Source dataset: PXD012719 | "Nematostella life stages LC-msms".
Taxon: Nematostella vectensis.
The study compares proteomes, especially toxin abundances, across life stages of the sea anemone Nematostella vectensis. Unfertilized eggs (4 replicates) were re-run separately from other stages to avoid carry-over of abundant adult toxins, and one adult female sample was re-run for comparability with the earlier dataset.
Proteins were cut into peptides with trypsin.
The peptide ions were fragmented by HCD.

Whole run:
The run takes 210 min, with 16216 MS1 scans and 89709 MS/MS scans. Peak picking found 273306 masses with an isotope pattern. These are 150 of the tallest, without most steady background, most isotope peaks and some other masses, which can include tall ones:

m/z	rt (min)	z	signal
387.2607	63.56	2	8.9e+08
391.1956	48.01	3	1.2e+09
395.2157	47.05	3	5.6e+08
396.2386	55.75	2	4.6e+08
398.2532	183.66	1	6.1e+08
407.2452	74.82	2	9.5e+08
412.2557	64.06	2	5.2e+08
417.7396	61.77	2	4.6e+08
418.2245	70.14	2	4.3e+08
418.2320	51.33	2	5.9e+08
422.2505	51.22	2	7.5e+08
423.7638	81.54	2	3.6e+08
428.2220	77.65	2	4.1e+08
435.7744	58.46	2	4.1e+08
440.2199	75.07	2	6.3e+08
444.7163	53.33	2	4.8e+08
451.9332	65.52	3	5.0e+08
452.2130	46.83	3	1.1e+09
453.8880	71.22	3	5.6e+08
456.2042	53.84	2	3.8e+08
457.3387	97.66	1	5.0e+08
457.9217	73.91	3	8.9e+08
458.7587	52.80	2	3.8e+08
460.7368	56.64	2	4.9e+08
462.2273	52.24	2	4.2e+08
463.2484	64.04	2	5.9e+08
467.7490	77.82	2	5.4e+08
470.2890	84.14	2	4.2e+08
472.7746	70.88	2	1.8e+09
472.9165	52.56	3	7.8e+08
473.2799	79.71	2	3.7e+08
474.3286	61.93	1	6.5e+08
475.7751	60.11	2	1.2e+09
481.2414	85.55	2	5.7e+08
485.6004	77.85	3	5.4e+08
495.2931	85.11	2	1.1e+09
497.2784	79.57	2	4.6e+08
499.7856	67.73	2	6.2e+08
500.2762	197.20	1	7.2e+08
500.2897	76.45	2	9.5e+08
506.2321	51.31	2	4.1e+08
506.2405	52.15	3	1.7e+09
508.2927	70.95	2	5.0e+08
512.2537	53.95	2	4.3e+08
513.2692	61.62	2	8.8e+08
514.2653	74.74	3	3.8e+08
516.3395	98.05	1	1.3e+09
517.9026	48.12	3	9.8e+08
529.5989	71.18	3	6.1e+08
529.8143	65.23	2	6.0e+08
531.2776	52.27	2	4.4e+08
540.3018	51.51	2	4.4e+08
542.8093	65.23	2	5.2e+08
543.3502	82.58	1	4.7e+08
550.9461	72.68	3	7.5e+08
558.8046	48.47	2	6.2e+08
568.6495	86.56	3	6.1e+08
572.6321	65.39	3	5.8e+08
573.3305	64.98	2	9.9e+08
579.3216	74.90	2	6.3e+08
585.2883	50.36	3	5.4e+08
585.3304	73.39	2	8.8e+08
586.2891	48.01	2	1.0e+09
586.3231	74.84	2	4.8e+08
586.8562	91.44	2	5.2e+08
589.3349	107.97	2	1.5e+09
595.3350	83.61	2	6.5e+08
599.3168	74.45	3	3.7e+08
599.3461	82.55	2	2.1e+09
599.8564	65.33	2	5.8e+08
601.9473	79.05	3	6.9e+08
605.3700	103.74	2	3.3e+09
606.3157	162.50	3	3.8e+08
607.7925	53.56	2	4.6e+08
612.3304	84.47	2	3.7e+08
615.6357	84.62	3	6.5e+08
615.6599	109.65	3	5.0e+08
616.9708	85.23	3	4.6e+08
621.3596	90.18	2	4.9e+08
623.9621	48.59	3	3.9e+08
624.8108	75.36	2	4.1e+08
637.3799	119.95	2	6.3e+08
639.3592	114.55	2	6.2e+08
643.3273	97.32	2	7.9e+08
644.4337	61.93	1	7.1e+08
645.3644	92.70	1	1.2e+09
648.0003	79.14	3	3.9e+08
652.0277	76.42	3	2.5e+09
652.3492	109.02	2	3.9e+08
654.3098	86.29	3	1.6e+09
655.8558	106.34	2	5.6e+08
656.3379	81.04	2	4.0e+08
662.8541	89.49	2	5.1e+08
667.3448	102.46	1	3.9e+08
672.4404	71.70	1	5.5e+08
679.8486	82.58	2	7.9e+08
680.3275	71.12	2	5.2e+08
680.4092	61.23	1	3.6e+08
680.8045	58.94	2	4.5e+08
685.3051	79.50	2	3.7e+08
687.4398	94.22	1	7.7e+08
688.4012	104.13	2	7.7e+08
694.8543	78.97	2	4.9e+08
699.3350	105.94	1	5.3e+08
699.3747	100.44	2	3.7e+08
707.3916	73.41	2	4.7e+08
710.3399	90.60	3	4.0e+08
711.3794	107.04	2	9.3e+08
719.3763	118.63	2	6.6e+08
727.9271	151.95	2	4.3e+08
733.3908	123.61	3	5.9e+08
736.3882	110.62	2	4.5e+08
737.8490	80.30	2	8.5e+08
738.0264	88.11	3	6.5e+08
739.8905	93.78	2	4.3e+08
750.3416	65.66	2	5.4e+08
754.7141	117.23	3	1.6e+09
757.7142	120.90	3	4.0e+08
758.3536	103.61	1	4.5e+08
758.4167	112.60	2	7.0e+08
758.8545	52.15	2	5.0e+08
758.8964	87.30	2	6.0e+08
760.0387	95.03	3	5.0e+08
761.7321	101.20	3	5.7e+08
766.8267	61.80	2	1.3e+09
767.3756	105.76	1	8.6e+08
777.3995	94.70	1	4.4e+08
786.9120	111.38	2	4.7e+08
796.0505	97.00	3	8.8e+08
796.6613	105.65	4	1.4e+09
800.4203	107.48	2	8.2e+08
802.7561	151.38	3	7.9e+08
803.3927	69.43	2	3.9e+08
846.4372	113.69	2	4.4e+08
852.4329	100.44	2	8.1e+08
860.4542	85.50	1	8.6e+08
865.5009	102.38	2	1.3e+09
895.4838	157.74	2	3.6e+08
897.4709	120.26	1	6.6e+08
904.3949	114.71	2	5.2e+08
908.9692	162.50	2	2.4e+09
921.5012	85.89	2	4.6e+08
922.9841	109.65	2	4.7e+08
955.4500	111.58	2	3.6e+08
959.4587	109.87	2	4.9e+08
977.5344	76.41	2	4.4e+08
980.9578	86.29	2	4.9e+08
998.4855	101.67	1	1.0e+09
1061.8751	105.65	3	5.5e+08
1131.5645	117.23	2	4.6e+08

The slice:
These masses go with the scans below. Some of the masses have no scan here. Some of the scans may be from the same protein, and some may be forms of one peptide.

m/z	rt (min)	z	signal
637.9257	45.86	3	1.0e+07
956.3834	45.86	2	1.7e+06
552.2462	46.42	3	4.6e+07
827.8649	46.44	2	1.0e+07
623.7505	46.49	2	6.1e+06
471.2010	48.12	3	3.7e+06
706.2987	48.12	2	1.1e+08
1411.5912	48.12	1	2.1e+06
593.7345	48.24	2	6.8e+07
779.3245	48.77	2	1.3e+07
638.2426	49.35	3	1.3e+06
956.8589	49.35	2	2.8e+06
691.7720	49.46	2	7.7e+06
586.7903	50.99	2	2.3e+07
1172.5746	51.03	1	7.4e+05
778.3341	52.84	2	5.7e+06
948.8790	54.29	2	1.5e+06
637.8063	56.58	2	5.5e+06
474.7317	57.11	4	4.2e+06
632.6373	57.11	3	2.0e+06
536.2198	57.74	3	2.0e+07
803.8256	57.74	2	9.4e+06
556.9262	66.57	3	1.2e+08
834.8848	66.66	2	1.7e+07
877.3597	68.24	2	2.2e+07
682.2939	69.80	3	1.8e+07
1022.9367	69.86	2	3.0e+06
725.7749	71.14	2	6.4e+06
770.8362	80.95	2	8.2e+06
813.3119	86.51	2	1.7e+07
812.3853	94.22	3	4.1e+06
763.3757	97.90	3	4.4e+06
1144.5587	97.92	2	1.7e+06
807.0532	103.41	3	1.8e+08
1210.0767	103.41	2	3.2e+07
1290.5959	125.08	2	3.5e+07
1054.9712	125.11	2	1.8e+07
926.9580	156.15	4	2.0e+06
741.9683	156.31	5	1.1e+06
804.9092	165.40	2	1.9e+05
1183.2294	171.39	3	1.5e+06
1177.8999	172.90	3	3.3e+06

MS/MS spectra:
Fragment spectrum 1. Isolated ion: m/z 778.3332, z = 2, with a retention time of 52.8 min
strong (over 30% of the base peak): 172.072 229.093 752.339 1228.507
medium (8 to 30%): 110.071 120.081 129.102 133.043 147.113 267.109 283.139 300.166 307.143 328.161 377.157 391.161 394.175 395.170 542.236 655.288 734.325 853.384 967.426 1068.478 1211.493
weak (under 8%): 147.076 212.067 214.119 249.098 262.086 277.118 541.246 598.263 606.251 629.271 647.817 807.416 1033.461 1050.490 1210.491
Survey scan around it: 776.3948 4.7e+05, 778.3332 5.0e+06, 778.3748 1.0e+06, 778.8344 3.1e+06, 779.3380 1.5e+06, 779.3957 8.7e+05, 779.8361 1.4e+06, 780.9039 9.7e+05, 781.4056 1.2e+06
Annotated peaks: 120.081 = Imm-F, 129.102 = y1-18, 133.043 = Imm-C(cam), 147.113 = y1, 172.072 = b2, 212.067 = b3-17, 214.119 = GGV internal, 229.093 = b3, 262.086 = C[+57.0215]T internal, 300.166 = a4, 307.143 = y2, 328.161 = b4, 394.175 = y3, 541.246 = y4, 598.263 = y5, 655.288 = y6, 734.325 = y7-18, 752.339 = y7, 853.384 = y8, 967.426 = y9, 1068.478 = y10, 1210.491 = y11-18, 1228.507 = y11
Possible peptides: {"NGGVC[+57.0215]TNTPGGFSC[+57.0215]K": 0.99}

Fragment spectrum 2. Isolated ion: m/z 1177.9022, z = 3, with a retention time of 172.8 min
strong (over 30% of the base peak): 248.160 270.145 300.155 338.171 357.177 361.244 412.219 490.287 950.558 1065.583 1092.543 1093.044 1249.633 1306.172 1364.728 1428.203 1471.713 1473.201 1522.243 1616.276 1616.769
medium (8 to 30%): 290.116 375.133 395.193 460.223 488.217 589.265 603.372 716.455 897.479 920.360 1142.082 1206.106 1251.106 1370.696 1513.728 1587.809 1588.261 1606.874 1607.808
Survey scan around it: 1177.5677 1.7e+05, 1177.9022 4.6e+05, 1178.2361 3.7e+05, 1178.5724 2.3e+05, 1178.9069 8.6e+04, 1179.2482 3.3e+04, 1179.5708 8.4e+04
Annotated peaks: 248.160 = y2, 290.116 = GMT internal, 300.155 = b3, 357.177 = b4, 361.244 = y3, 460.223 = a5, 488.217 = b5, 490.287 = y4, 589.265 = b6, 603.372 = y5, 716.455 = y6, 920.360 = b9, 950.558 = y8, 1065.583 = y9, 1092.543 = y18^2+, 1093.044 = y18^2+ 13C, 1142.082 = y19^2+, 1206.106 = y20^2+, 1249.633 = y21^2+, 1306.172 = y22^2+, 1364.728 = y12, 1370.696 = y23^2+, 1428.203 = y24^2+, 1471.713 = y25^2+, 1513.728 = y26-17^2+, 1522.243 = y26^2+, 1606.874 = y14, 1616.276 = y28^2+, 1616.769 = y28^2+ 13C
Possible peptides: {"DALGMTSDEISQVFDEWNKGELDSFLIEITK isolated at M+1": 0.99}

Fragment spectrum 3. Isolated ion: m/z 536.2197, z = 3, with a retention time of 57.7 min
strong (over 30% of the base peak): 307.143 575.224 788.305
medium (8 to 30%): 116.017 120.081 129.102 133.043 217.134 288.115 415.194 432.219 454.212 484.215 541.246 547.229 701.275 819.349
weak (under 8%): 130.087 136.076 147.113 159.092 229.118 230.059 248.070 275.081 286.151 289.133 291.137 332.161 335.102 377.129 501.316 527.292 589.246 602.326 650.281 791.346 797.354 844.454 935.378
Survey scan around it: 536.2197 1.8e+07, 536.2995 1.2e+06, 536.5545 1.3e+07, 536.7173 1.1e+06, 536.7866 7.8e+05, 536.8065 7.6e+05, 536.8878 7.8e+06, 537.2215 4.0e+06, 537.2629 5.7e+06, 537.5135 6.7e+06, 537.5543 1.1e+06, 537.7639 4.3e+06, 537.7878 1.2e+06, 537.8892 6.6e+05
Annotated peaks: 120.081 = Imm-F, 129.102 = y1-18, 130.087 = y1-17, 133.043 = Imm-C(cam), 147.113 = y1, 230.059 = SC[+57.0215]-18 internal, 248.070 = SC[+57.0215] internal, 286.151 = b2, 288.115 = b4^2+, 289.133 = y2-18, 307.143 = y2, 332.161 = PFS internal, 335.102 = SC[+57.0215]S internal, 415.194 = b3, 454.212 = y3, 541.246 = y4, 547.229 = a4, 575.224 = b4, 701.275 = y5, 788.305 = y6, 791.346 = a6, 819.349 = b6, 935.378 = y7
Possible peptides: {"REEC[+57.0215]PFSC[+57.0215]SFC[+57.0215]K": 0.99}

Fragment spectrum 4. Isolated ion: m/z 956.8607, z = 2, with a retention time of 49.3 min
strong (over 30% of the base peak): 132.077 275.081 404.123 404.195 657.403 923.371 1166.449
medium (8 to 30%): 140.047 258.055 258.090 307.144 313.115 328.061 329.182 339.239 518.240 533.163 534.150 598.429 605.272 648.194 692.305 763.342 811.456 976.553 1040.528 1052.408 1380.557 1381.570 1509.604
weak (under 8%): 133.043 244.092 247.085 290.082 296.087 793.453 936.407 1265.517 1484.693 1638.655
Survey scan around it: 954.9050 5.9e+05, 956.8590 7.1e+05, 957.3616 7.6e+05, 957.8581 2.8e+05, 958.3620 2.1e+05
Annotated peaks: 133.043 = Imm-C(cam), 244.092 = NE internal, 247.085 = a2, 258.055 = b2-17, 258.090 = PC[+57.0215] internal, 275.081 = b2, 290.082 = C[+57.0215]E internal, 307.144 = y2, 404.123 = b3, 404.195 = y3, 518.240 = y4, 533.163 = b4, 534.150 = C[+57.0215]EED internal, 605.272 = y5, 648.194 = b5, 692.305 = y6, 763.342 = y7, 923.371 = y8, 1052.408 = y9, 1166.449 = y10, 1265.517 = y11, 1380.557 = y12, 1509.604 = y13, 1638.655 = y14
Possible peptides: {"NC[+57.0215]EEDVNEC[+57.0215]ASSNPC[+57.0215]K": 0.99}

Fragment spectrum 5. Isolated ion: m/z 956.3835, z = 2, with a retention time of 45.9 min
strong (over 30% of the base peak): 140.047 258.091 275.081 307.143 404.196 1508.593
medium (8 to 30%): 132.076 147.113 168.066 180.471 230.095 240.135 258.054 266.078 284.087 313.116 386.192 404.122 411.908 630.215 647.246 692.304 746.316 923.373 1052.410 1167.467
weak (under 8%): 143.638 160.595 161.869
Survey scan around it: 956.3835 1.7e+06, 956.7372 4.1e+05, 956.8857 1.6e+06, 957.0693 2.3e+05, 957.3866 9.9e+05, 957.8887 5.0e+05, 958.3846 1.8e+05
Annotated peaks: 147.113 = y1, 230.095 = PC[+57.0215]-28 internal, 258.054 = b2-17, 258.091 = PC[+57.0215] internal, 275.081 = b2, 307.143 = y2, 404.122 = b3, 404.196 = y3, 630.215 = b5-17, 647.246 = b5, 692.304 = y6, 746.316 = b6, 923.373 = y8, 1052.410 = y9
Possible peptides: {"NC[+57.0215]EKDVNEC[+57.0215]ASSNPC[+57.0215]K": 0.99}

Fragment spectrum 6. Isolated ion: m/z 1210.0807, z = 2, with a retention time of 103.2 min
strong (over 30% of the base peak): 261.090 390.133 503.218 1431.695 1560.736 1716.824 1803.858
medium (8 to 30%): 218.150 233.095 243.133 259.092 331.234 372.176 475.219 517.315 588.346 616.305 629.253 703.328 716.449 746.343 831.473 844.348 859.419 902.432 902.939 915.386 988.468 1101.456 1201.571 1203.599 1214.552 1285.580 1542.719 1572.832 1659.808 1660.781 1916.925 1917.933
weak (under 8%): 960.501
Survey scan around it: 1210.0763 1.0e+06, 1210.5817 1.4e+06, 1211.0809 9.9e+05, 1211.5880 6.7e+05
Annotated peaks: 218.150 = y2, 233.095 = a2, 243.133 = EL internal, 259.092 = EE internal, 261.090 = b2, 331.234 = y3, 372.176 = EEL internal, 390.133 = b3, 475.219 = a4, 503.218 = b4, 517.315 = y4, 588.346 = y5, 616.305 = b5, 703.328 = b6, 716.449 = y6, 831.473 = y7, 859.419 = b8, 902.432 = y16^2+, 902.939 = y16^2+ 13C, 988.468 = b9, 1201.571 = prec-17^2+, 1203.599 = y10, 1431.695 = y12, 1542.719 = y13-18, 1560.736 = y13, 1659.808 = y14, 1716.824 = y15, 1803.858 = y16, 1916.925 = y17, 1917.933 = y17 13C
Possible peptides: {"MEELLSGVEPMNEEDKAWLAK": 0.99}

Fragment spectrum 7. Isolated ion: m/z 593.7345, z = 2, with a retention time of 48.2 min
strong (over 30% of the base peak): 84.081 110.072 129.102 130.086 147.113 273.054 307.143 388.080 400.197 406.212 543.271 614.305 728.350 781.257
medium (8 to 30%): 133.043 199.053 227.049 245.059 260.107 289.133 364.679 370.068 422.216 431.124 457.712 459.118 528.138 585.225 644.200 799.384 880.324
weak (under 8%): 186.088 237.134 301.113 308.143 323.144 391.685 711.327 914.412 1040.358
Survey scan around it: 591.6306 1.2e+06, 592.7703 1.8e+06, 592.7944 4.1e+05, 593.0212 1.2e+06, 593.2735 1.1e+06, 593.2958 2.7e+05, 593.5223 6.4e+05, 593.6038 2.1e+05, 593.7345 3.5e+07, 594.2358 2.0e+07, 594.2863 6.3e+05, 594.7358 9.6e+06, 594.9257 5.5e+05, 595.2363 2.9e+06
Annotated peaks: 84.081 = Imm-K-17, 110.072 = Imm-H, 129.102 = y1-18, 130.086 = y1-17, 133.043 = Imm-C(cam), 147.113 = y1, 186.088 = AN internal, 237.134 = HV internal, 245.059 = a2, 260.107 = VC[+57.0215] internal, 273.054 = b2, 289.133 = y2-18, 301.113 = DAN internal, 307.143 = y2, 323.144 = NAH internal, 364.679 = y6^2+, 370.068 = b3-18, 388.080 = b3, 391.685 = y7-17^2+, 400.197 = y7^2+, 406.212 = y3, 422.216 = NAHV internal, 431.124 = a4, 457.712 = y8^2+, 459.118 = b4, 543.271 = y4, 585.225 = prec-17^2+, 614.305 = y5, 644.200 = b6, 711.327 = y6-17, 728.350 = y6, 781.257 = b7, 799.384 = y7, 880.324 = b8, 914.412 = y8, 1040.358 = b9
Possible peptides: {"C[+39.9949]EDANAHVC[+57.0215]K": 0.75}

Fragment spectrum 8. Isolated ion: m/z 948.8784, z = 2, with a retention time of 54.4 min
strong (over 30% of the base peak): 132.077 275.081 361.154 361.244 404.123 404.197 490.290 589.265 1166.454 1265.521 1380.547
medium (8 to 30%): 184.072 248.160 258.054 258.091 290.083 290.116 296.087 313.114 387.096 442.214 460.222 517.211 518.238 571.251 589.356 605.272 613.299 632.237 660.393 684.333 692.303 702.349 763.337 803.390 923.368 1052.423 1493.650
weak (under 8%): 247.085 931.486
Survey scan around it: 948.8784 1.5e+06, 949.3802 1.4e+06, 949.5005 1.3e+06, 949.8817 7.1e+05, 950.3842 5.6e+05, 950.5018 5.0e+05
Annotated peaks: 247.085 = a2, 258.054 = b2-17, 258.091 = PC[+57.0215] internal, 275.081 = b2, 290.083 = C[+57.0215]E internal, 290.116 = y2-17, 387.096 = b3-17, 404.123 = b3, 404.197 = y3, 517.211 = b4, 518.238 = y4, 605.272 = y5, 632.237 = b5, 692.303 = y6, 763.337 = y7, 923.368 = y8, 1052.423 = y9, 1166.454 = y10, 1265.521 = y11, 1380.547 = y12, 1493.650 = y13
Possible peptides: {"NC[+57.0215]EIDVNEC[+57.0215]ASSNPC[+57.0215]K": 0.99}

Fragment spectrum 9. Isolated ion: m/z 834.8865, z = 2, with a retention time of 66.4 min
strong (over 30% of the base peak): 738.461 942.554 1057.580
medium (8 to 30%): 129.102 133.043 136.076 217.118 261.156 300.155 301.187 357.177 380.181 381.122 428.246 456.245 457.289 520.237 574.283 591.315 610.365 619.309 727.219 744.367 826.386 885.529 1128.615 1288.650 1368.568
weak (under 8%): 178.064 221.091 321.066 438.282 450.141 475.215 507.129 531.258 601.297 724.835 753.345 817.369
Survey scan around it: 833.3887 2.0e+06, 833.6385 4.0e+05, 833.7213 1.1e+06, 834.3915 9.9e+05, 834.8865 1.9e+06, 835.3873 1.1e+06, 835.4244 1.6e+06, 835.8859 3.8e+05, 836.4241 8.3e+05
Annotated peaks: 129.102 = y1-18, 133.043 = Imm-C(cam), 136.076 = Imm-Y, 221.091 = b2, 301.187 = y3, 321.066 = C[+57.0215]C[+57.0215] internal, 381.122 = b3, 438.282 = PALR internal, 457.289 = y4, 507.129 = C[+57.0215]C[+57.0215]AD internal, 724.835 = y13^2+, 727.219 = b6, 738.461 = y7, 753.345 = y14^2+, 885.529 = y8, 942.554 = y9, 1057.580 = y10, 1128.615 = y11, 1288.650 = y12, 1368.568 = b12
Possible peptides: {"YGC[+57.0215]C[+57.0215]ADGFPALRPGK": 0.99}

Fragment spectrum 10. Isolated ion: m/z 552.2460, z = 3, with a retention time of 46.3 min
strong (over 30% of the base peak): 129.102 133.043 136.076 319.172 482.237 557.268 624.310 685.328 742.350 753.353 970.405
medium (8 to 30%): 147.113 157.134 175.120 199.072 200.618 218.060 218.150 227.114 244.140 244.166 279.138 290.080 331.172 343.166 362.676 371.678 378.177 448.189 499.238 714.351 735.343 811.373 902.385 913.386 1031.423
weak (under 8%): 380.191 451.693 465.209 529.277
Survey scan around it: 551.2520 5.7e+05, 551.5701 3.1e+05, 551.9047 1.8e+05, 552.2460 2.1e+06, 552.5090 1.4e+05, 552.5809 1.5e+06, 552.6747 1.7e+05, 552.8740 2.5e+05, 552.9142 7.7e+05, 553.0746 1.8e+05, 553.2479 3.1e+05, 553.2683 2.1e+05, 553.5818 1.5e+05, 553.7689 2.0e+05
Annotated peaks: 133.043 = Imm-C(cam), 136.076 = Imm-Y, 175.120 = y1, 218.060 = GC[+57.0215] internal, 227.114 = b2-17, 244.140 = b2, 279.138 = b5^2+, 290.080 = C[+57.0215]E internal, 319.172 = y3, 331.172 = b3, 343.166 = b6^2+, 362.676 = b7-18^2+, 371.678 = b7^2+, 448.189 = y8-18^2+, 451.693 = b8^2+, 465.209 = y4-17, 482.237 = y4, 529.277 = a5, 557.268 = b5, 624.310 = y6, 685.328 = b6, 714.351 = a7, 735.343 = y7-18, 742.350 = b7, 753.353 = y7, 902.385 = b8, 913.386 = y8, 970.405 = y9, 1031.423 = b9
Possible peptides: {"SRSPEQGC[+57.0215]EAAYGSR": 0.99}

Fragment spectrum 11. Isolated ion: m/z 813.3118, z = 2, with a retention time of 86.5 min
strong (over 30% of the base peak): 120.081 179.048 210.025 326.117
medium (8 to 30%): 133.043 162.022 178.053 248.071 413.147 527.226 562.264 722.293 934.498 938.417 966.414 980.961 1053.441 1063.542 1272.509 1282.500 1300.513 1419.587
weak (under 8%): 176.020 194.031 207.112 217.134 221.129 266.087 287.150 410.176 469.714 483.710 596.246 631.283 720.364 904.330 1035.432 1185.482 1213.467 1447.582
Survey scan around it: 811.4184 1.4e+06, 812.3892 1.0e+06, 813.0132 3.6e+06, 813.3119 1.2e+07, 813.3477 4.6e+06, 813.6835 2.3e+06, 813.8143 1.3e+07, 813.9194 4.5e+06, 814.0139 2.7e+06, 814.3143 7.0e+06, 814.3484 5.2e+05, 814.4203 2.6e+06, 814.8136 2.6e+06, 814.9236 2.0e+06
Annotated peaks: 120.081 = Imm-F, 133.043 = Imm-C(cam), 179.048 = y1, 248.071 = SC[+57.0215] internal, 287.150 = b2-17, 326.117 = y2, 410.176 = b6^2+, 413.147 = y3, 483.710 = b7^2+, 527.226 = b8^2+, 562.264 = b4, 722.293 = b5, 904.330 = y7, 938.417 = a7, 966.414 = b7, 1035.432 = b8-18, 1053.441 = b8, 1185.482 = a9, 1213.467 = b9, 1272.509 = a10, 1282.500 = b10-18, 1300.513 = b10, 1419.587 = a11, 1447.582 = b11
Possible peptides: {"FREEC[+57.0215]PFSC[+57.0215]SFC[+57.0215]": 0.99}

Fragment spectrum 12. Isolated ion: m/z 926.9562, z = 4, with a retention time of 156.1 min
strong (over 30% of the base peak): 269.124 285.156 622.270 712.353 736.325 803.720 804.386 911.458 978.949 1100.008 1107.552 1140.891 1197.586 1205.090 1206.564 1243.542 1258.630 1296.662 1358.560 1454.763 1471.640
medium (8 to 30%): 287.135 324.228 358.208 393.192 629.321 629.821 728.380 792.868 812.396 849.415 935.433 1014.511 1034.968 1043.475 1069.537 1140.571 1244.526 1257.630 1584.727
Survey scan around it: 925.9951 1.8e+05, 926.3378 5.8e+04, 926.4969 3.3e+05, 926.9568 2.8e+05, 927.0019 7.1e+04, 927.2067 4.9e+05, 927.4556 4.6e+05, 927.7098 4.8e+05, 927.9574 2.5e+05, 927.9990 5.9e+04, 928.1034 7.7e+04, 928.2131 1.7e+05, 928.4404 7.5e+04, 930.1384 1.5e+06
Annotated peaks: 269.124 = b4-18, 287.135 = b4, 324.228 = PLL internal, 393.192 = y3, 622.270 = y11^2+, 736.325 = y13^2+, 792.868 = y14^2+, 803.720 = y22^3+, 849.415 = y15^2+, 935.433 = y17^2+, 978.949 = y18^2+, 1034.968 = y19-17^2+, 1043.475 = y19^2+, 1100.008 = y20^2+, 1197.586 = b12, 1205.090 = y22^2+, 1243.542 = y11, 1296.662 = b13, 1358.560 = y12, 1471.640 = y13, 1584.727 = y14
Possible peptides: {"AGSAVDAFIDHLVPLLESGDIIIDGGNSEYKDSMR": 0.90}

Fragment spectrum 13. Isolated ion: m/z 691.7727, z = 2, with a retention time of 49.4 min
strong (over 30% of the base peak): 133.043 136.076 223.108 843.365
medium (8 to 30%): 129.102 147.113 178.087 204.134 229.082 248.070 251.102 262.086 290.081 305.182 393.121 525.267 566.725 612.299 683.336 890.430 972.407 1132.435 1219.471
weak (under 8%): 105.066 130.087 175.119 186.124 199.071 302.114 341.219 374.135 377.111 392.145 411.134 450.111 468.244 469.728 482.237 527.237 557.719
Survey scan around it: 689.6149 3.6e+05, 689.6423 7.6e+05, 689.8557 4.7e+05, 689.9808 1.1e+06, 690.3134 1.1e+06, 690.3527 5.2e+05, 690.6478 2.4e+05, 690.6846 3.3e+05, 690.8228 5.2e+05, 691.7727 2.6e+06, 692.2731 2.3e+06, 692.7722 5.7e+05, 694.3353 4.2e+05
Annotated peaks: 129.102 = y1-18, 130.087 = y1-17, 133.043 = Imm-C(cam), 136.076 = Imm-Y, 147.113 = y1, 186.124 = y2-18, 204.134 = y2, 223.108 = a2, 248.070 = SC[+57.0215] internal, 251.102 = b2, 262.086 = C[+57.0215]E-28 internal, 290.081 = C[+57.0215]E internal, 305.182 = y3, 377.111 = SC[+57.0215]E internal, 393.121 = b3-18, 411.134 = b3, 450.111 = C[+57.0215]EC[+57.0215] internal, 468.244 = y4, 525.267 = y5, 557.719 = y10-18^2+, 566.725 = y10^2+, 612.299 = y6, 683.336 = y7, 843.365 = y8, 972.407 = y9, 1132.435 = y10, 1219.471 = y11
Possible peptides: {"YSC[+57.0215]EC[+57.0215]ASGYTGK": 0.99}

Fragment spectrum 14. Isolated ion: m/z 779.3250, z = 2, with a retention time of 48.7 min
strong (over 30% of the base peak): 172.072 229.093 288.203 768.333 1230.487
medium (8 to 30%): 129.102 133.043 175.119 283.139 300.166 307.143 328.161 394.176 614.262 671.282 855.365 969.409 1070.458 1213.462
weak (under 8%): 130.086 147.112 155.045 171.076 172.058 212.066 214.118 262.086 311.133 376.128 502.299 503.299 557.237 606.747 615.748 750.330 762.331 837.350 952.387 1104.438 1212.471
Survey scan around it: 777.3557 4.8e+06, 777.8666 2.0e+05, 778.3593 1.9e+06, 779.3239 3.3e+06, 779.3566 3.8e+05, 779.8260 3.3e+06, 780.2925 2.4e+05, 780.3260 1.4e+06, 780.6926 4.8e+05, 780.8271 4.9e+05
Annotated peaks: 129.102 = y1-18, 130.086 = y1-17, 133.043 = Imm-C(cam), 147.112 = y1, 155.045 = b2-17, 172.072 = b2, 212.066 = b3-17, 214.118 = GGV internal, 229.093 = b3, 262.086 = C[+57.0215]T internal, 300.166 = a4, 307.143 = y2, 311.133 = b4-17, 328.161 = b4, 376.128 = C[+57.0215]TN internal, 394.176 = y3, 557.237 = y4, 606.747 = y11-18^2+, 614.262 = y5, 615.748 = y11^2+, 671.282 = y6, 750.330 = y7-18, 768.333 = y7, 837.350 = y8-18, 855.365 = y8, 952.387 = y9-17, 969.409 = y9, 1070.458 = y10, 1212.471 = y11-18, 1213.462 = y11-17, 1230.487 = y11
Possible peptides: {"NGGVC[+57.0215]TNSPGGYSC[+57.0215]K": 0.99}

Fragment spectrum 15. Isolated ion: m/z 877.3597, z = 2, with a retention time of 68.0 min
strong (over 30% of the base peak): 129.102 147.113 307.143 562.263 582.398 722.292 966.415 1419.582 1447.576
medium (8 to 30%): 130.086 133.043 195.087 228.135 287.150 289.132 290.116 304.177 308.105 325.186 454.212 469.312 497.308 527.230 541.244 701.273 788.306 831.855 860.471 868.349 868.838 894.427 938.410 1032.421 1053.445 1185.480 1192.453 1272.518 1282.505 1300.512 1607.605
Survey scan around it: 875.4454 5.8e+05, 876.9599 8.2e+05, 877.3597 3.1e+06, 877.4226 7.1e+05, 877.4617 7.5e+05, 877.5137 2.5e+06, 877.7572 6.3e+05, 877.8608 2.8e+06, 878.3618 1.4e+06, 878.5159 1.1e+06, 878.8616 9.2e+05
Against scan 11, this peptide measures about 128.10 Da heavier. Shared peaks include that scan's b4, b5, b7, b8, b8^2+, b10 and b11. Moved by the same mass: that scan's y1 to 307.143 (y2 here), y2 to 454.212 (y3 here), y3 to 541.244 (y4 here), y7 to 1032.421 (y8 here).
Annotated peaks: 129.102 = y1-18, 130.086 = y1-17, 133.043 = Imm-C(cam), 147.113 = y1, 287.150 = b2-17, 289.132 = y2-18, 290.116 = y2-17, 304.177 = b2, 307.143 = y2, 308.105 = FC[+57.0215] internal, 454.212 = y3, 527.230 = b8^2+, 541.244 = y4, 562.263 = b4, 701.273 = y5, 722.292 = b5, 788.306 = y6, 868.349 = prec-18^2+, 868.838 = prec-17^2+, 966.415 = b7, 1032.421 = y8, 1053.445 = b8, 1192.453 = y9, 1272.518 = a10, 1282.505 = b10-18, 1300.512 = b10, 1419.582 = a11, 1447.576 = b11, 1607.605 = b12
Possible peptides: {"FREEC[+57.0215]PFSC[+57.0215]SFC[+57.0215]K": 0.99}

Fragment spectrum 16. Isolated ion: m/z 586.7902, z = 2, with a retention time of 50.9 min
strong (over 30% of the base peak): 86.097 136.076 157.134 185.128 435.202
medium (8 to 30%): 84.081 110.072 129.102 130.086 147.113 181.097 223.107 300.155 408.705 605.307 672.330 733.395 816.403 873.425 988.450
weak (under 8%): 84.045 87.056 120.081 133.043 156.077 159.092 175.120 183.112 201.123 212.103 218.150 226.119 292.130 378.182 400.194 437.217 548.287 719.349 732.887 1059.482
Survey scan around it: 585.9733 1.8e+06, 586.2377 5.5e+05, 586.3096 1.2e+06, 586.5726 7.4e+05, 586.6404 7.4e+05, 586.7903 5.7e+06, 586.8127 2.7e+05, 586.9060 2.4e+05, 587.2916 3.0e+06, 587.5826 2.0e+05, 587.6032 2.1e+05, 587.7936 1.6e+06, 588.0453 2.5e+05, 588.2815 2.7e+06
Annotated peaks: 84.081 = Imm-K-17, 86.097 = Imm-L/I, 87.056 = Imm-N, 129.102 = y1-18, 130.086 = y1-17, 133.043 = Imm-C(cam), 147.113 = y1, 157.134 = a2, 185.128 = b2, 201.123 = y2-17, 212.103 = PN internal, 218.150 = y2, 300.155 = b3, 378.182 = y3, 400.194 = y8-17^2+, 408.705 = y8^2+, 435.202 = y4, 437.217 = y9^2+, 548.287 = y5, 605.307 = y6, 719.349 = y7, 816.403 = y8, 873.425 = y9, 988.450 = y10, 1059.482 = y11
Possible peptides: {"LADGPNGIGC[+57.0215]AK": 0.99}

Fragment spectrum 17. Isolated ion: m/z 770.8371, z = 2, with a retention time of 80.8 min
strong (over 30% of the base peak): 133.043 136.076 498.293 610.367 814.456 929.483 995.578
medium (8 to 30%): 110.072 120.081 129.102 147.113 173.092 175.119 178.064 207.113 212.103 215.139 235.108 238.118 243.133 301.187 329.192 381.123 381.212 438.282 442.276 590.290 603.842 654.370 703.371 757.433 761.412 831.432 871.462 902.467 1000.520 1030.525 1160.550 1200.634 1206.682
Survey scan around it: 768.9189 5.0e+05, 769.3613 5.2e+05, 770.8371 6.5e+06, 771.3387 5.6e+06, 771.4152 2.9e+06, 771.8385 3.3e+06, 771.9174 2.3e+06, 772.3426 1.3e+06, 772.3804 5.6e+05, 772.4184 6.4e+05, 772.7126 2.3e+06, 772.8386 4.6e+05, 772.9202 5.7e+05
Compared with scan 9, this peptide measures about 128.10 Da lighter. Recurring here: scan 9's b3. Moved by the same mass: that scan's y3 to 173.092 (y2 here), y4 to 329.192 (y3 here), y7 to 610.367 (y6 here), y8 to 757.433 (y7 here), y9 to 814.456 (y8 here).
Annotated peaks: 120.081 = Imm-F, 133.043 = Imm-C(cam), 136.076 = Imm-Y, 173.092 = y2, 329.192 = y3, 381.123 = b3, 438.282 = PALR internal, 442.276 = y4, 610.367 = y6, 757.433 = y7, 814.456 = y8, 929.483 = y9, 1000.520 = y10, 1160.550 = y11
Possible peptides: {"YGC[+57.0215]C[+57.0215]ADGFPALRPG": 0.99}

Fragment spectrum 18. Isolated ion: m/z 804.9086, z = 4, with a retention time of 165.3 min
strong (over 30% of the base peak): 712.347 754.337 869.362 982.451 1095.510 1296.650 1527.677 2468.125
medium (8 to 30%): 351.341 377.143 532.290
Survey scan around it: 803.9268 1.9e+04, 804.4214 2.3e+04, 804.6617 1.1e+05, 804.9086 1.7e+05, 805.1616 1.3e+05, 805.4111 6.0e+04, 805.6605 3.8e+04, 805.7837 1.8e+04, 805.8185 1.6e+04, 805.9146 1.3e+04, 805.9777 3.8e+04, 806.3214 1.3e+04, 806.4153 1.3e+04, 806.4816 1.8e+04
Annotated peaks: 754.337 = y7, 869.362 = y8, 982.451 = y9, 1095.510 = y10, 1296.650 = b13
Possible peptides: {"AGSAVDAFIDHLVPLLESGDIIIDGGNSEYK isolated at M+1": 0.60}

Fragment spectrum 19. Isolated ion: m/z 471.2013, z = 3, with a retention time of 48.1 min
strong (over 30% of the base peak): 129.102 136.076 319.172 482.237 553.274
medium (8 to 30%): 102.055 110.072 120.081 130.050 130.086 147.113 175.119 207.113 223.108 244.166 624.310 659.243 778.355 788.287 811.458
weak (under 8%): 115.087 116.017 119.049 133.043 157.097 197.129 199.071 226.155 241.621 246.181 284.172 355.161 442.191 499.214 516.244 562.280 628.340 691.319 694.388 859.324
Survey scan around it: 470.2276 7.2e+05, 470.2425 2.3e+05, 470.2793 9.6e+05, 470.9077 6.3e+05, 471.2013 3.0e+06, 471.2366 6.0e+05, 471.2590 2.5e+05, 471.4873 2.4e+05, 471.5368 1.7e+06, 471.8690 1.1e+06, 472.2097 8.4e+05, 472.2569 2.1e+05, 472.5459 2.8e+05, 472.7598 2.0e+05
Relative to scan 10, this peptide measures about 243.13 Da lighter. Shared peaks include that scan's y1, y3, y4 and y6. Moved by the same mass: that scan's b6 to 442.191 (b4 here), b7 to 499.214 (b5 here), b8 to 659.243 (b6 here), b9 to 788.287 (b7 here).
Annotated peaks: 102.055 = Imm-E, 133.043 = Imm-C(cam), 136.076 = Imm-Y, 157.097 = a2, 175.119 = y1, 241.621 = y4^2+, 319.172 = y3, 355.161 = PEQ internal, 442.191 = b4, 482.237 = y4, 499.214 = b5, 553.274 = y5, 624.310 = y6, 659.243 = b6, 788.287 = b7, 859.324 = b8
Possible peptides: {"SPEQGC[+57.0215]EAAYGSR": 0.99}

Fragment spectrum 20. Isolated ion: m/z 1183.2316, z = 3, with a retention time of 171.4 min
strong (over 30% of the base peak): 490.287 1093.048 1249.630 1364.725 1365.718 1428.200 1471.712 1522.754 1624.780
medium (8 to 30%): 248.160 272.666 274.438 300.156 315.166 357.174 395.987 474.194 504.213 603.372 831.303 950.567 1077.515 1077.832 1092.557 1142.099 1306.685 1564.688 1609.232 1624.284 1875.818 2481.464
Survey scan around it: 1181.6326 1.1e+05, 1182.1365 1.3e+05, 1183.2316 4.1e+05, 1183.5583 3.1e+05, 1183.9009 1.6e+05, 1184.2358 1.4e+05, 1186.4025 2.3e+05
Annotated peaks: 248.160 = y2, 300.156 = b3, 315.166 = SQV internal, 357.174 = b4, 490.287 = y4, 504.213 = b5, 603.372 = y5, 950.567 = y8, 1092.557 = y18^2+, 1142.099 = y19^2+, 1249.630 = y21^2+, 1364.725 = y12, 1365.718 = y12 13C, 1428.200 = y24^2+, 1471.712 = y25^2+, 1624.284 = y28^2+, 1624.780 = y28^2+ 13C
Possible peptides: {"DALGM[+15.9949]TSDEISQVFDEWNKGELDSFLIEITK isolated at M+1": 0.90}

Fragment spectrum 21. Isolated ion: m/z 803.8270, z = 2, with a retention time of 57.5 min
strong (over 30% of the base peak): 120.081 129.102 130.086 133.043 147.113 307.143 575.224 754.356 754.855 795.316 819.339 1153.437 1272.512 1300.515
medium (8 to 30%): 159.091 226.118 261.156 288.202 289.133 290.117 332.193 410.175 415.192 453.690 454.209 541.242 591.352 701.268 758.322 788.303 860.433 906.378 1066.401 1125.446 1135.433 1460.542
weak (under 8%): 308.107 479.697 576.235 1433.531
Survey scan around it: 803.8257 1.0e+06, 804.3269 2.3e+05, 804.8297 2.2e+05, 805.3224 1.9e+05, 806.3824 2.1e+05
The same neutral mass as scan 3, at another charge and at about the same time. The peaks in common include scan 3's b4, b6, y1, y2, y3, y4, y5 and y6.
Annotated peaks: 120.081 = Imm-F, 129.102 = y1-18, 130.086 = y1-17, 133.043 = Imm-C(cam), 147.113 = y1, 289.133 = y2-18, 290.117 = y2-17, 307.143 = y2, 308.107 = FC[+57.0215] internal, 410.175 = b6^2+, 415.192 = b3, 453.690 = b7^2+, 454.209 = y3, 541.242 = y4, 575.224 = b4, 701.268 = y5, 788.303 = y6, 795.316 = prec-17^2+, 819.339 = b6, 906.378 = b7, 1066.401 = b8, 1125.446 = a9, 1135.433 = b9-18, 1153.437 = b9, 1272.512 = a10, 1300.515 = b10, 1433.531 = y11-17, 1460.542 = b11
Possible peptides: {"REEC[+57.0215]PFSC[+57.0215]SFC[+57.0215]K": 0.99}

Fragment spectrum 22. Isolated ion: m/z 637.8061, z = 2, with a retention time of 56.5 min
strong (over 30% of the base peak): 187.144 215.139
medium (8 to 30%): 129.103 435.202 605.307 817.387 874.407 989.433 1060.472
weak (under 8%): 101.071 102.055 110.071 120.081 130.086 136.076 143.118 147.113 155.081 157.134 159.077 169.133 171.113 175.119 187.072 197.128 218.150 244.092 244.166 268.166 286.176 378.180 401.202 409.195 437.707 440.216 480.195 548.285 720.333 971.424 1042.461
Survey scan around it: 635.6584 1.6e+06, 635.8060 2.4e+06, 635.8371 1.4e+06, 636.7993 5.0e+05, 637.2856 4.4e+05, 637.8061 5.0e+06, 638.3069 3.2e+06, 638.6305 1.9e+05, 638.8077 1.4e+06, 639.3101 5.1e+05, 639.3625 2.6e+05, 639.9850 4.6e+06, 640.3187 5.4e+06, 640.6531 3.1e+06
Against scan 16, the neutral mass is about 102.03 Da heavier. The peaks in common include scan 16's y1, y2, y3, y4, y5 and y6.
Annotated peaks: 129.103 = y1-18, 130.086 = y1-17, 143.118 = GI-28 internal, 147.113 = y1, 155.081 = GP internal, 159.077 = AD-28 internal, 171.113 = GI internal, 187.072 = AD internal, 187.144 = a2, 197.128 = b2-18, 215.139 = b2, 218.150 = y2, 244.092 = ADG internal, 268.166 = b3-18, 286.176 = b3, 378.180 = y3, 401.202 = b4, 409.195 = y8^2+, 435.202 = y4, 437.707 = y9^2+, 440.216 = b5-18, 548.285 = y5, 605.307 = y6, 720.333 = y7, 817.387 = y8, 874.407 = y9, 971.424 = y10-18, 989.433 = y10, 1042.461 = y11-18, 1060.472 = y11
Possible peptides: {"TLADGPN[+0.9840]GIGC[+57.0215]AK": 0.99}

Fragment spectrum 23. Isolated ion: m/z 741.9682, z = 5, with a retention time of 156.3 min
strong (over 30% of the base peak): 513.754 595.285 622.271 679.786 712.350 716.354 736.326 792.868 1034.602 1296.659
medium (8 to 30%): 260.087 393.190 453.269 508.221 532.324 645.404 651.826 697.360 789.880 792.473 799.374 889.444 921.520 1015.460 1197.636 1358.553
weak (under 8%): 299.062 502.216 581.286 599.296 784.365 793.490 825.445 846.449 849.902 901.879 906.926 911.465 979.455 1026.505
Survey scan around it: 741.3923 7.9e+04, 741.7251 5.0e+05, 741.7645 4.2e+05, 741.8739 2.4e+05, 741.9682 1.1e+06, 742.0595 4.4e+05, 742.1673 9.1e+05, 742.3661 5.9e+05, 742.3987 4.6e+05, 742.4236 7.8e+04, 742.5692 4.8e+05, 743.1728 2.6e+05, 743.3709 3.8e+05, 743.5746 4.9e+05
Annotated peaks: 260.087 = SGD internal, 393.190 = y3, 453.269 = PLLE internal, 508.221 = y4, 599.296 = b12^2+, 622.271 = y11^2+, 679.786 = y12^2+, 697.360 = b14^2+, 736.326 = y13^2+, 784.365 = y14-17^2+, 792.868 = y14^2+, 799.374 = y6, 906.926 = y16^2+, 1015.460 = y8, 1296.659 = b13, 1358.553 = y12
Possible peptides: {"AGSAVDAFIDHLVPLLESGDIIIDGGNSEYKDSMR isolated at M+1": 0.90}

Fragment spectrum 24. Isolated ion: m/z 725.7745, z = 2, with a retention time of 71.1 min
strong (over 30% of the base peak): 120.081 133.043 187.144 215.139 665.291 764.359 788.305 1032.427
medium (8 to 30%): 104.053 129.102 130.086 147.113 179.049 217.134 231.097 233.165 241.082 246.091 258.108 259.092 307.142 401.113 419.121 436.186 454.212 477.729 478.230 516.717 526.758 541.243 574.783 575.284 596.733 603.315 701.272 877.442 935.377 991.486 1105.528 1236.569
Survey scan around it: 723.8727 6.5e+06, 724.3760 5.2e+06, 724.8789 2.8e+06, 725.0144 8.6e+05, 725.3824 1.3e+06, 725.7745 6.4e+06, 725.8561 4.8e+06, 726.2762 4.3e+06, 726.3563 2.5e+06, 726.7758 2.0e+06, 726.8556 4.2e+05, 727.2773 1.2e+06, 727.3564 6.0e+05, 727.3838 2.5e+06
Compared with scan 3, the neutral mass is about 156.10 Da lighter. Shared peaks include scan 3's y1, y2, y3, y4, y5, y6 and y7. Moved by the same mass: that scan's b3 to 259.092 (b2 here), b4 to 419.121 (b3 here).
Annotated peaks: 120.081 = Imm-F, 129.102 = y1-18, 130.086 = y1-17, 133.043 = Imm-C(cam), 147.113 = y1, 231.097 = a2, 241.082 = b2-18, 259.092 = b2, 307.142 = y2, 401.113 = b3-18, 419.121 = b3, 454.212 = y3, 516.717 = y8^2+, 541.243 = y4, 596.733 = y9^2+, 701.272 = y5, 788.305 = y6, 935.377 = y7, 1032.427 = y8
Possible peptides: {"EEC[+57.0215]PFSC[+57.0215]SFC[+57.0215]K": 0.99}
Probably co-isolated: TLMNNLVTQC[+57.0215]EK, charge 2, m/z 725.86; its peaks: 215.139 = b2, 436.186 = y3, 665.291 = y5, 764.359 = y6, 877.442 = y7, 991.486 = y8, 1105.528 = y9, 1236.569 = y10

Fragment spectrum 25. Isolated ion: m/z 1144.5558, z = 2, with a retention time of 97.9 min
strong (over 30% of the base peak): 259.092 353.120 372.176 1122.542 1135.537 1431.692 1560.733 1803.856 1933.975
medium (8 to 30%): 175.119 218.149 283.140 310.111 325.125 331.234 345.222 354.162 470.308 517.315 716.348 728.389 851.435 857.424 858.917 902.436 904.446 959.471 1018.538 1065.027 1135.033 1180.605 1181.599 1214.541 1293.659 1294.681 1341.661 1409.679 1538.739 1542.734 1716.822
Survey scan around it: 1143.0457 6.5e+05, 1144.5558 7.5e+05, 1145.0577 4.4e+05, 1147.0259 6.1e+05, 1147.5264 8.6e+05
Compared with scan 6, the neutral mass is about 131.05 Da lighter. Recurring here: that scan's y2, y3, y4, y12, y13, y15, y16 and y16^2+. Shifted by that mass: that scan's b4 to 372.176 (b3 here), b9 to 857.424 (b8 here).
Annotated peaks: 218.149 = y2, 259.092 = b2, 331.234 = y3, 354.162 = b3-18, 372.176 = b3, 517.315 = y4, 716.348 = y12^2+, 728.389 = b7, 857.424 = b8, 858.917 = y15^2+, 902.436 = y16^2+, 1431.692 = y12, 1542.734 = y13-18, 1560.733 = y13, 1716.822 = y15, 1803.856 = y16
Possible peptides: {"EELLSGVEPMNEEDKAWLAK": 0.90}

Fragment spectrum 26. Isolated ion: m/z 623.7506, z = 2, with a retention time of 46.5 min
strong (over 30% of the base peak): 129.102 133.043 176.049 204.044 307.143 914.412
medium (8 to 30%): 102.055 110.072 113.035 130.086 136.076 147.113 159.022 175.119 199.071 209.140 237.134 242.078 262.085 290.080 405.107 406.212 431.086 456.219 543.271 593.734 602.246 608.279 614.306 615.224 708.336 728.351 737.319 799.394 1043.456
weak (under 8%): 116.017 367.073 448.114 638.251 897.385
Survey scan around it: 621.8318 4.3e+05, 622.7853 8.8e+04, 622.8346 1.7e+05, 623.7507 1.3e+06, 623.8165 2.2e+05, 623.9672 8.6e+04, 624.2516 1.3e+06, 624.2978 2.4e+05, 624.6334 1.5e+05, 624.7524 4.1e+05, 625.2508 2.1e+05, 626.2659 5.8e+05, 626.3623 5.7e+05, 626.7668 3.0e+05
Annotated peaks: 102.055 = Imm-E, 110.072 = Imm-H, 129.102 = y1-18, 130.086 = y1-17, 133.043 = Imm-C(cam), 147.113 = y1, 176.049 = a1, 204.044 = b1, 209.140 = HV-28 internal, 237.134 = HV internal, 307.143 = y2, 406.212 = y3, 448.114 = b3, 543.271 = y4, 614.306 = y5, 728.351 = y6, 799.394 = y7, 897.385 = y8-17, 914.412 = y8, 1043.456 = y9
Possible peptides: {"[+43.0058]-C[+57.0215]EDANAHVC[+57.0215]K": 0.90}

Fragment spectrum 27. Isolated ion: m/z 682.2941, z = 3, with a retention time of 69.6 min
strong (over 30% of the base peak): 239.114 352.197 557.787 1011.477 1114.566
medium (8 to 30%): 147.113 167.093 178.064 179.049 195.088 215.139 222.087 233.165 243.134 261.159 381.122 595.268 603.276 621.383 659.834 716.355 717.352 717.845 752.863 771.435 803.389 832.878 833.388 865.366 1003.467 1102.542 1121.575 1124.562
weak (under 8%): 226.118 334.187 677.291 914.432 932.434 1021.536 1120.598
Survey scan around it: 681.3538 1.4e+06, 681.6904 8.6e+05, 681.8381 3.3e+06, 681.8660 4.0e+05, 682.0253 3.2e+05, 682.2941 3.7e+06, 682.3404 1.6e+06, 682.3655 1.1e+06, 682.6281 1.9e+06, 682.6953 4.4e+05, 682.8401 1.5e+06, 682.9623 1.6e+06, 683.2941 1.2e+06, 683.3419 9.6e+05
Against scan 9, the neutral mass is about 376.10 Da heavier. The peaks in common include that scan's b3. Moved by the same mass: that scan's y3 to 677.291 (y6 here), y4 to 833.388 (y7 here), y7 to 1114.566 (y10 here).
Annotated peaks: 179.049 = y1, 381.122 = b3, 557.787 = y10^2+, 659.834 = y12^2+, 677.291 = y6, 752.863 = y14^2+, 832.878 = y15^2+, 833.388 = y7, 1114.566 = y10
Possible peptides: {"YGC[+57.0215]C[+57.0215]ADGFPALRPGKTDC[+57.0215]": 0.90}

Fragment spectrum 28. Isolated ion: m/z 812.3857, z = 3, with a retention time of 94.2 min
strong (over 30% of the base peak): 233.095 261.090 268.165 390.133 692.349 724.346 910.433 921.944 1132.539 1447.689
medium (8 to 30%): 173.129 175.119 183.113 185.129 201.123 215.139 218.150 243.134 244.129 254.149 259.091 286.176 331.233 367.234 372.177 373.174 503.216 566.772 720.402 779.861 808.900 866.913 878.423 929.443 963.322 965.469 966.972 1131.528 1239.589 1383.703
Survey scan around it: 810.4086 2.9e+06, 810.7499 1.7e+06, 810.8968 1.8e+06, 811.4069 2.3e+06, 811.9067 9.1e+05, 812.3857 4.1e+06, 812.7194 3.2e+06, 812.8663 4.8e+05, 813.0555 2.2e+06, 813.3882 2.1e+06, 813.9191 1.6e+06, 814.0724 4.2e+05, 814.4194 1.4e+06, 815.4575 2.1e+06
Relative to scan 6, the neutral mass is about 15.99 Da heavier. The peaks in common include scan 6's b2, b3, b4, y2 and y3. Moved by the same mass, divided by the ion's charge: that scan's y12 to 1447.689, y16^2+ to 910.433.
Annotated peaks: 185.129 = LA internal, 201.123 = y2-17, 215.139 = EL-28 internal, 218.150 = y2, 233.095 = a2, 243.134 = EL internal, 244.129 = DK internal, 259.091 = EE internal, 261.090 = b2, 331.233 = y3, 372.177 = EEL internal, 373.174 = EDK internal, 390.133 = b3, 503.216 = b4, 692.349 = y12-64^2+, 724.346 = y12^2+, 779.861 = y13-18^2+, 866.913 = y15^2+, 910.433 = y16^2+, 966.972 = y17^2+, 1447.689 = y12
Possible peptides: {"MEELLSGVEPM[+15.9949]NEEDKAWLAK": 0.80, "MEELLSGVEP[+15.9949]MNEEDKAWLAK": 0.05}
The doubt is over which residue is modified.

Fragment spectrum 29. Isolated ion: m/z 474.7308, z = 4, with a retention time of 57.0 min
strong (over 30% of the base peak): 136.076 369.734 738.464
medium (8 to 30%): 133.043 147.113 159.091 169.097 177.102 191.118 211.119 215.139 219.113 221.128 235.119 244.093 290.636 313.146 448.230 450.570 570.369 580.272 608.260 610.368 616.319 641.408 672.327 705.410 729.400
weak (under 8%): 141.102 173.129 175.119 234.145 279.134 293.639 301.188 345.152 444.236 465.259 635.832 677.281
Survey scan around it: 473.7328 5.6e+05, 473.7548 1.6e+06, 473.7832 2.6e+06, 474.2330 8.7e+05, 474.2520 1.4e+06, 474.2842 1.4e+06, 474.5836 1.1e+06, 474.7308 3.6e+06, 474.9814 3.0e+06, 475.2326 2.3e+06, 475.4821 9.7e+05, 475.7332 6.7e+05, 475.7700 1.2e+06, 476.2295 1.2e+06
Relative to scan 9, the neutral mass is about 227.14 Da heavier. Shared peaks include scan 9's y3 and y7. Moved by the same mass: scan 9's b2 to 448.230 (b4 here), b3 to 608.260 (b5 here).
Annotated peaks: 133.043 = Imm-C(cam), 136.076 = Imm-Y, 141.102 = PA-28 internal, 147.113 = y1, 169.097 = PA internal, 211.119 = b2-17, 244.093 = ADG internal, 301.188 = y3, 369.734 = y7^2+, 448.230 = b4, 570.369 = y5, 608.260 = b5, 641.408 = y6, 738.464 = y7
Possible peptides: {"ARYGC[+57.0215]C[+57.0215]ADGFPALRPGK": 0.90}

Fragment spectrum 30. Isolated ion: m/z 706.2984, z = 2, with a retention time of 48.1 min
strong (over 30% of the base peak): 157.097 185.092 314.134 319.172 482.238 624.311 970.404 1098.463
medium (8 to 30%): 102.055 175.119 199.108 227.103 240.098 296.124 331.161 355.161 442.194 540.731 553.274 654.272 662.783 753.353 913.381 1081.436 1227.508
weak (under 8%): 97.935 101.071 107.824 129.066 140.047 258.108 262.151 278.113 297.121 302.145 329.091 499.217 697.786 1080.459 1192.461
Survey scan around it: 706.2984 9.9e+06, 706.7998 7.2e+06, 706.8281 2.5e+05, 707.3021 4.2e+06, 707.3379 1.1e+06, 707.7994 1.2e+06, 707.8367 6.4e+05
Same neutral mass as scan 19, at another charge and at about the same time. Recurring here: that scan's b4, b5, y1, y3, y4, y5 and y6.
Annotated peaks: 101.071 = Imm-Q, 102.055 = Imm-E, 157.097 = a2, 175.119 = y1, 185.092 = b2, 199.108 = PE-28 internal, 227.103 = PE internal, 240.098 = EQ-18 internal, 258.108 = EQ internal, 262.151 = y2, 296.124 = b3-18, 302.145 = y3-17, 314.134 = b3, 319.172 = y3, 355.161 = PEQ internal, 442.194 = b4, 482.238 = y4, 499.217 = b5, 540.731 = y10-18^2+, 553.274 = y5, 624.311 = y6, 654.272 = y12-17^2+, 662.783 = y12^2+, 697.786 = prec-17^2+, 753.353 = y7, 913.381 = y8, 970.404 = y9, 1080.459 = y10-18, 1081.436 = y10-17, 1098.463 = y10, 1227.508 = y11
Possible peptides: {"SPEQGC[+57.0215]EAAYGSR": 0.99}

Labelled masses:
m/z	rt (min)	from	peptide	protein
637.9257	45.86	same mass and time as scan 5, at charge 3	NC[+57.0215]EKDVNEC[+57.0215]ASSNPC[+57.0215]K	EGF-like domain-containing protein (A7RNQ6)
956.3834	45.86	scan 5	NC[+57.0215]EKDVNEC[+57.0215]ASSNPC[+57.0215]K	EGF-like domain-containing protein (A7RNQ6)
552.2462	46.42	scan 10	SRSPEQGC[+57.0215]EAAYGSR	ShKT domain-containing protein (A7RVH8)
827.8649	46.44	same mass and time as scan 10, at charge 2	SRSPEQGC[+57.0215]EAAYGSR	ShKT domain-containing protein (A7RVH8)
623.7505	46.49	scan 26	[+43.0058]-C[+57.0215]EDANAHVC[+57.0215]K	ShKT domain-containing protein (A7RVH8)
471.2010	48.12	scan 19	SPEQGC[+57.0215]EAAYGSR	ShKT domain-containing protein (A7RVH8)
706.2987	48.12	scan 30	SPEQGC[+57.0215]EAAYGSR	ShKT domain-containing protein (A7RVH8)
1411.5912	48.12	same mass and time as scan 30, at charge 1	SPEQGC[+57.0215]EAAYGSR	ShKT domain-containing protein (A7RVH8)
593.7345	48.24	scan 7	C[+39.9949]EDANAHVC[+57.0215]K (uncertain)	ShKT domain-containing protein (A7RVH8), if the peptide is right
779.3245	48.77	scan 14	NGGVC[+57.0215]TNSPGGYSC[+57.0215]K	EGF-like domain-containing protein (A7RNQ6)
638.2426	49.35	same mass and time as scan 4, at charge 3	NC[+57.0215]EEDVNEC[+57.0215]ASSNPC[+57.0215]K	EGF-like domain-containing protein (A7RNQ6)
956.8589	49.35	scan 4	NC[+57.0215]EEDVNEC[+57.0215]ASSNPC[+57.0215]K	EGF-like domain-containing protein (A7RNQ6)
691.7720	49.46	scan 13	YSC[+57.0215]EC[+57.0215]ASGYTGK	EGF-like domain-containing protein (A7RNQ6)
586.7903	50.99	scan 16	LADGPNGIGC[+57.0215]AK	ShKT domain-containing protein (A7RVH8)
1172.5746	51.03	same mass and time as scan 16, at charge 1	LADGPNGIGC[+57.0215]AK	ShKT domain-containing protein (A7RVH8)
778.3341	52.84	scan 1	NGGVC[+57.0215]TNTPGGFSC[+57.0215]K	EGF-like domain-containing protein (A7RNQ6)
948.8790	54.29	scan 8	NC[+57.0215]EIDVNEC[+57.0215]ASSNPC[+57.0215]K	EGF-like domain-containing protein (A7RNQ6)
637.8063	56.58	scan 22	TLADGPN[+0.9840]GIGC[+57.0215]AK	ShKT domain-containing protein (A7RVH8)
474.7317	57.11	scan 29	ARYGC[+57.0215]C[+57.0215]ADGFPALRPGK	ShKT domain-containing protein (A7RVH8)
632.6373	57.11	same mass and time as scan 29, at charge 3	ARYGC[+57.0215]C[+57.0215]ADGFPALRPGK	ShKT domain-containing protein (A7RVH8)
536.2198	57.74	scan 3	REEC[+57.0215]PFSC[+57.0215]SFC[+57.0215]K	ShKT domain-containing protein (A7RVH8)
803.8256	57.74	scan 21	REEC[+57.0215]PFSC[+57.0215]SFC[+57.0215]K	ShKT domain-containing protein (A7RVH8)
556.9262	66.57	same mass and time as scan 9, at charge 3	YGC[+57.0215]C[+57.0215]ADGFPALRPGK	ShKT domain-containing protein (A7RVH8)
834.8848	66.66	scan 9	YGC[+57.0215]C[+57.0215]ADGFPALRPGK	ShKT domain-containing protein (A7RVH8)
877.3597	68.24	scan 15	FREEC[+57.0215]PFSC[+57.0215]SFC[+57.0215]K	ShKT domain-containing protein (A7RVH8)
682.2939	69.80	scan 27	YGC[+57.0215]C[+57.0215]ADGFPALRPGKTDC[+57.0215]	ShKT domain-containing protein (A7RVH8)
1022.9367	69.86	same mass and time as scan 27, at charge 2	YGC[+57.0215]C[+57.0215]ADGFPALRPGKTDC[+57.0215]	ShKT domain-containing protein (A7RVH8)
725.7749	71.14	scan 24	EEC[+57.0215]PFSC[+57.0215]SFC[+57.0215]K	ShKT domain-containing protein (A7RVH8)
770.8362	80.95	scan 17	YGC[+57.0215]C[+57.0215]ADGFPALRPG	ShKT domain-containing protein (A7RVH8)
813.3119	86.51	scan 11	FREEC[+57.0215]PFSC[+57.0215]SFC[+57.0215]	ShKT domain-containing protein (A7RVH8)
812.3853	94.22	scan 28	MEELLSGVEPM[+15.9949]NEEDKAWLAK (site uncertain)	ShKT domain-containing protein (A7RVH8)
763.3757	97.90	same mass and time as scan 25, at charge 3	EELLSGVEPMNEEDKAWLAK	ShKT domain-containing protein (A7RVH8)
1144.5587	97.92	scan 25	EELLSGVEPMNEEDKAWLAK	ShKT domain-containing protein (A7RVH8)
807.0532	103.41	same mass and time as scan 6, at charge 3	MEELLSGVEPMNEEDKAWLAK	ShKT domain-containing protein (A7RVH8)
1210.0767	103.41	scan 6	MEELLSGVEPMNEEDKAWLAK	ShKT domain-containing protein (A7RVH8)
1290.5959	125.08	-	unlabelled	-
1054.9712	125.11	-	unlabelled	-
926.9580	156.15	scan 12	AGSAVDAFIDHLVPLLESGDIIIDGGNSEYKDSMR	6-phosphogluconate dehydrogenase, decarboxylating (A7SLT6)
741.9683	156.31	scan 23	AGSAVDAFIDHLVPLLESGDIIIDGGNSEYKDSMR isolated at M+1	6-phosphogluconate dehydrogenase, decarboxylating (A7SLT6)
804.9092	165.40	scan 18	AGSAVDAFIDHLVPLLESGDIIIDGGNSEYK isolated at M+1 (uncertain)	6-phosphogluconate dehydrogenase, decarboxylating (A7SLT6), if the peptide is right
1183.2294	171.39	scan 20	DALGM[+15.9949]TSDEISQVFDEWNKGELDSFLIEITK isolated at M+1	6-phosphogluconate dehydrogenase, decarboxylating (A7SLT6)
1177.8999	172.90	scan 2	DALGMTSDEISQVFDEWNKGELDSFLIEITK isolated at M+1	6-phosphogluconate dehydrogenase, decarboxylating (A7SLT6)

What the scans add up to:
- Scans 1, 4, 5, 8, 13 and 14: 6 peptides of EGF-like domain-containing protein (NEMVEDRAFT_v1g87929, A7RNQ6). These scans cover residues 150-180, 205-219, 228-243 and 294-321 of its 385 residues.
- Scans 2, 12, 20 and 23: 2 peptides of 6-phosphogluconate dehydrogenase, decarboxylating (NEMVEDRAFT_v1g230495, A7SLT6). These scans cover residues 79-113 and 208-238 of its 484 residues. Scan 18 may belong here too.
- Scans 3, 6, 9, 10, 11, 15, 16, 17, 19, 21, 22, 24, 25, 26, 27, 28, 29 and 30: 15 peptides of ShKT domain-containing protein (NEMVEDRAFT_v1g240969, A7RVH8). These scans cover residues 41-61, 84-96, 122-169 and 171-180 of its 211 residues. Scan 7 may belong here too.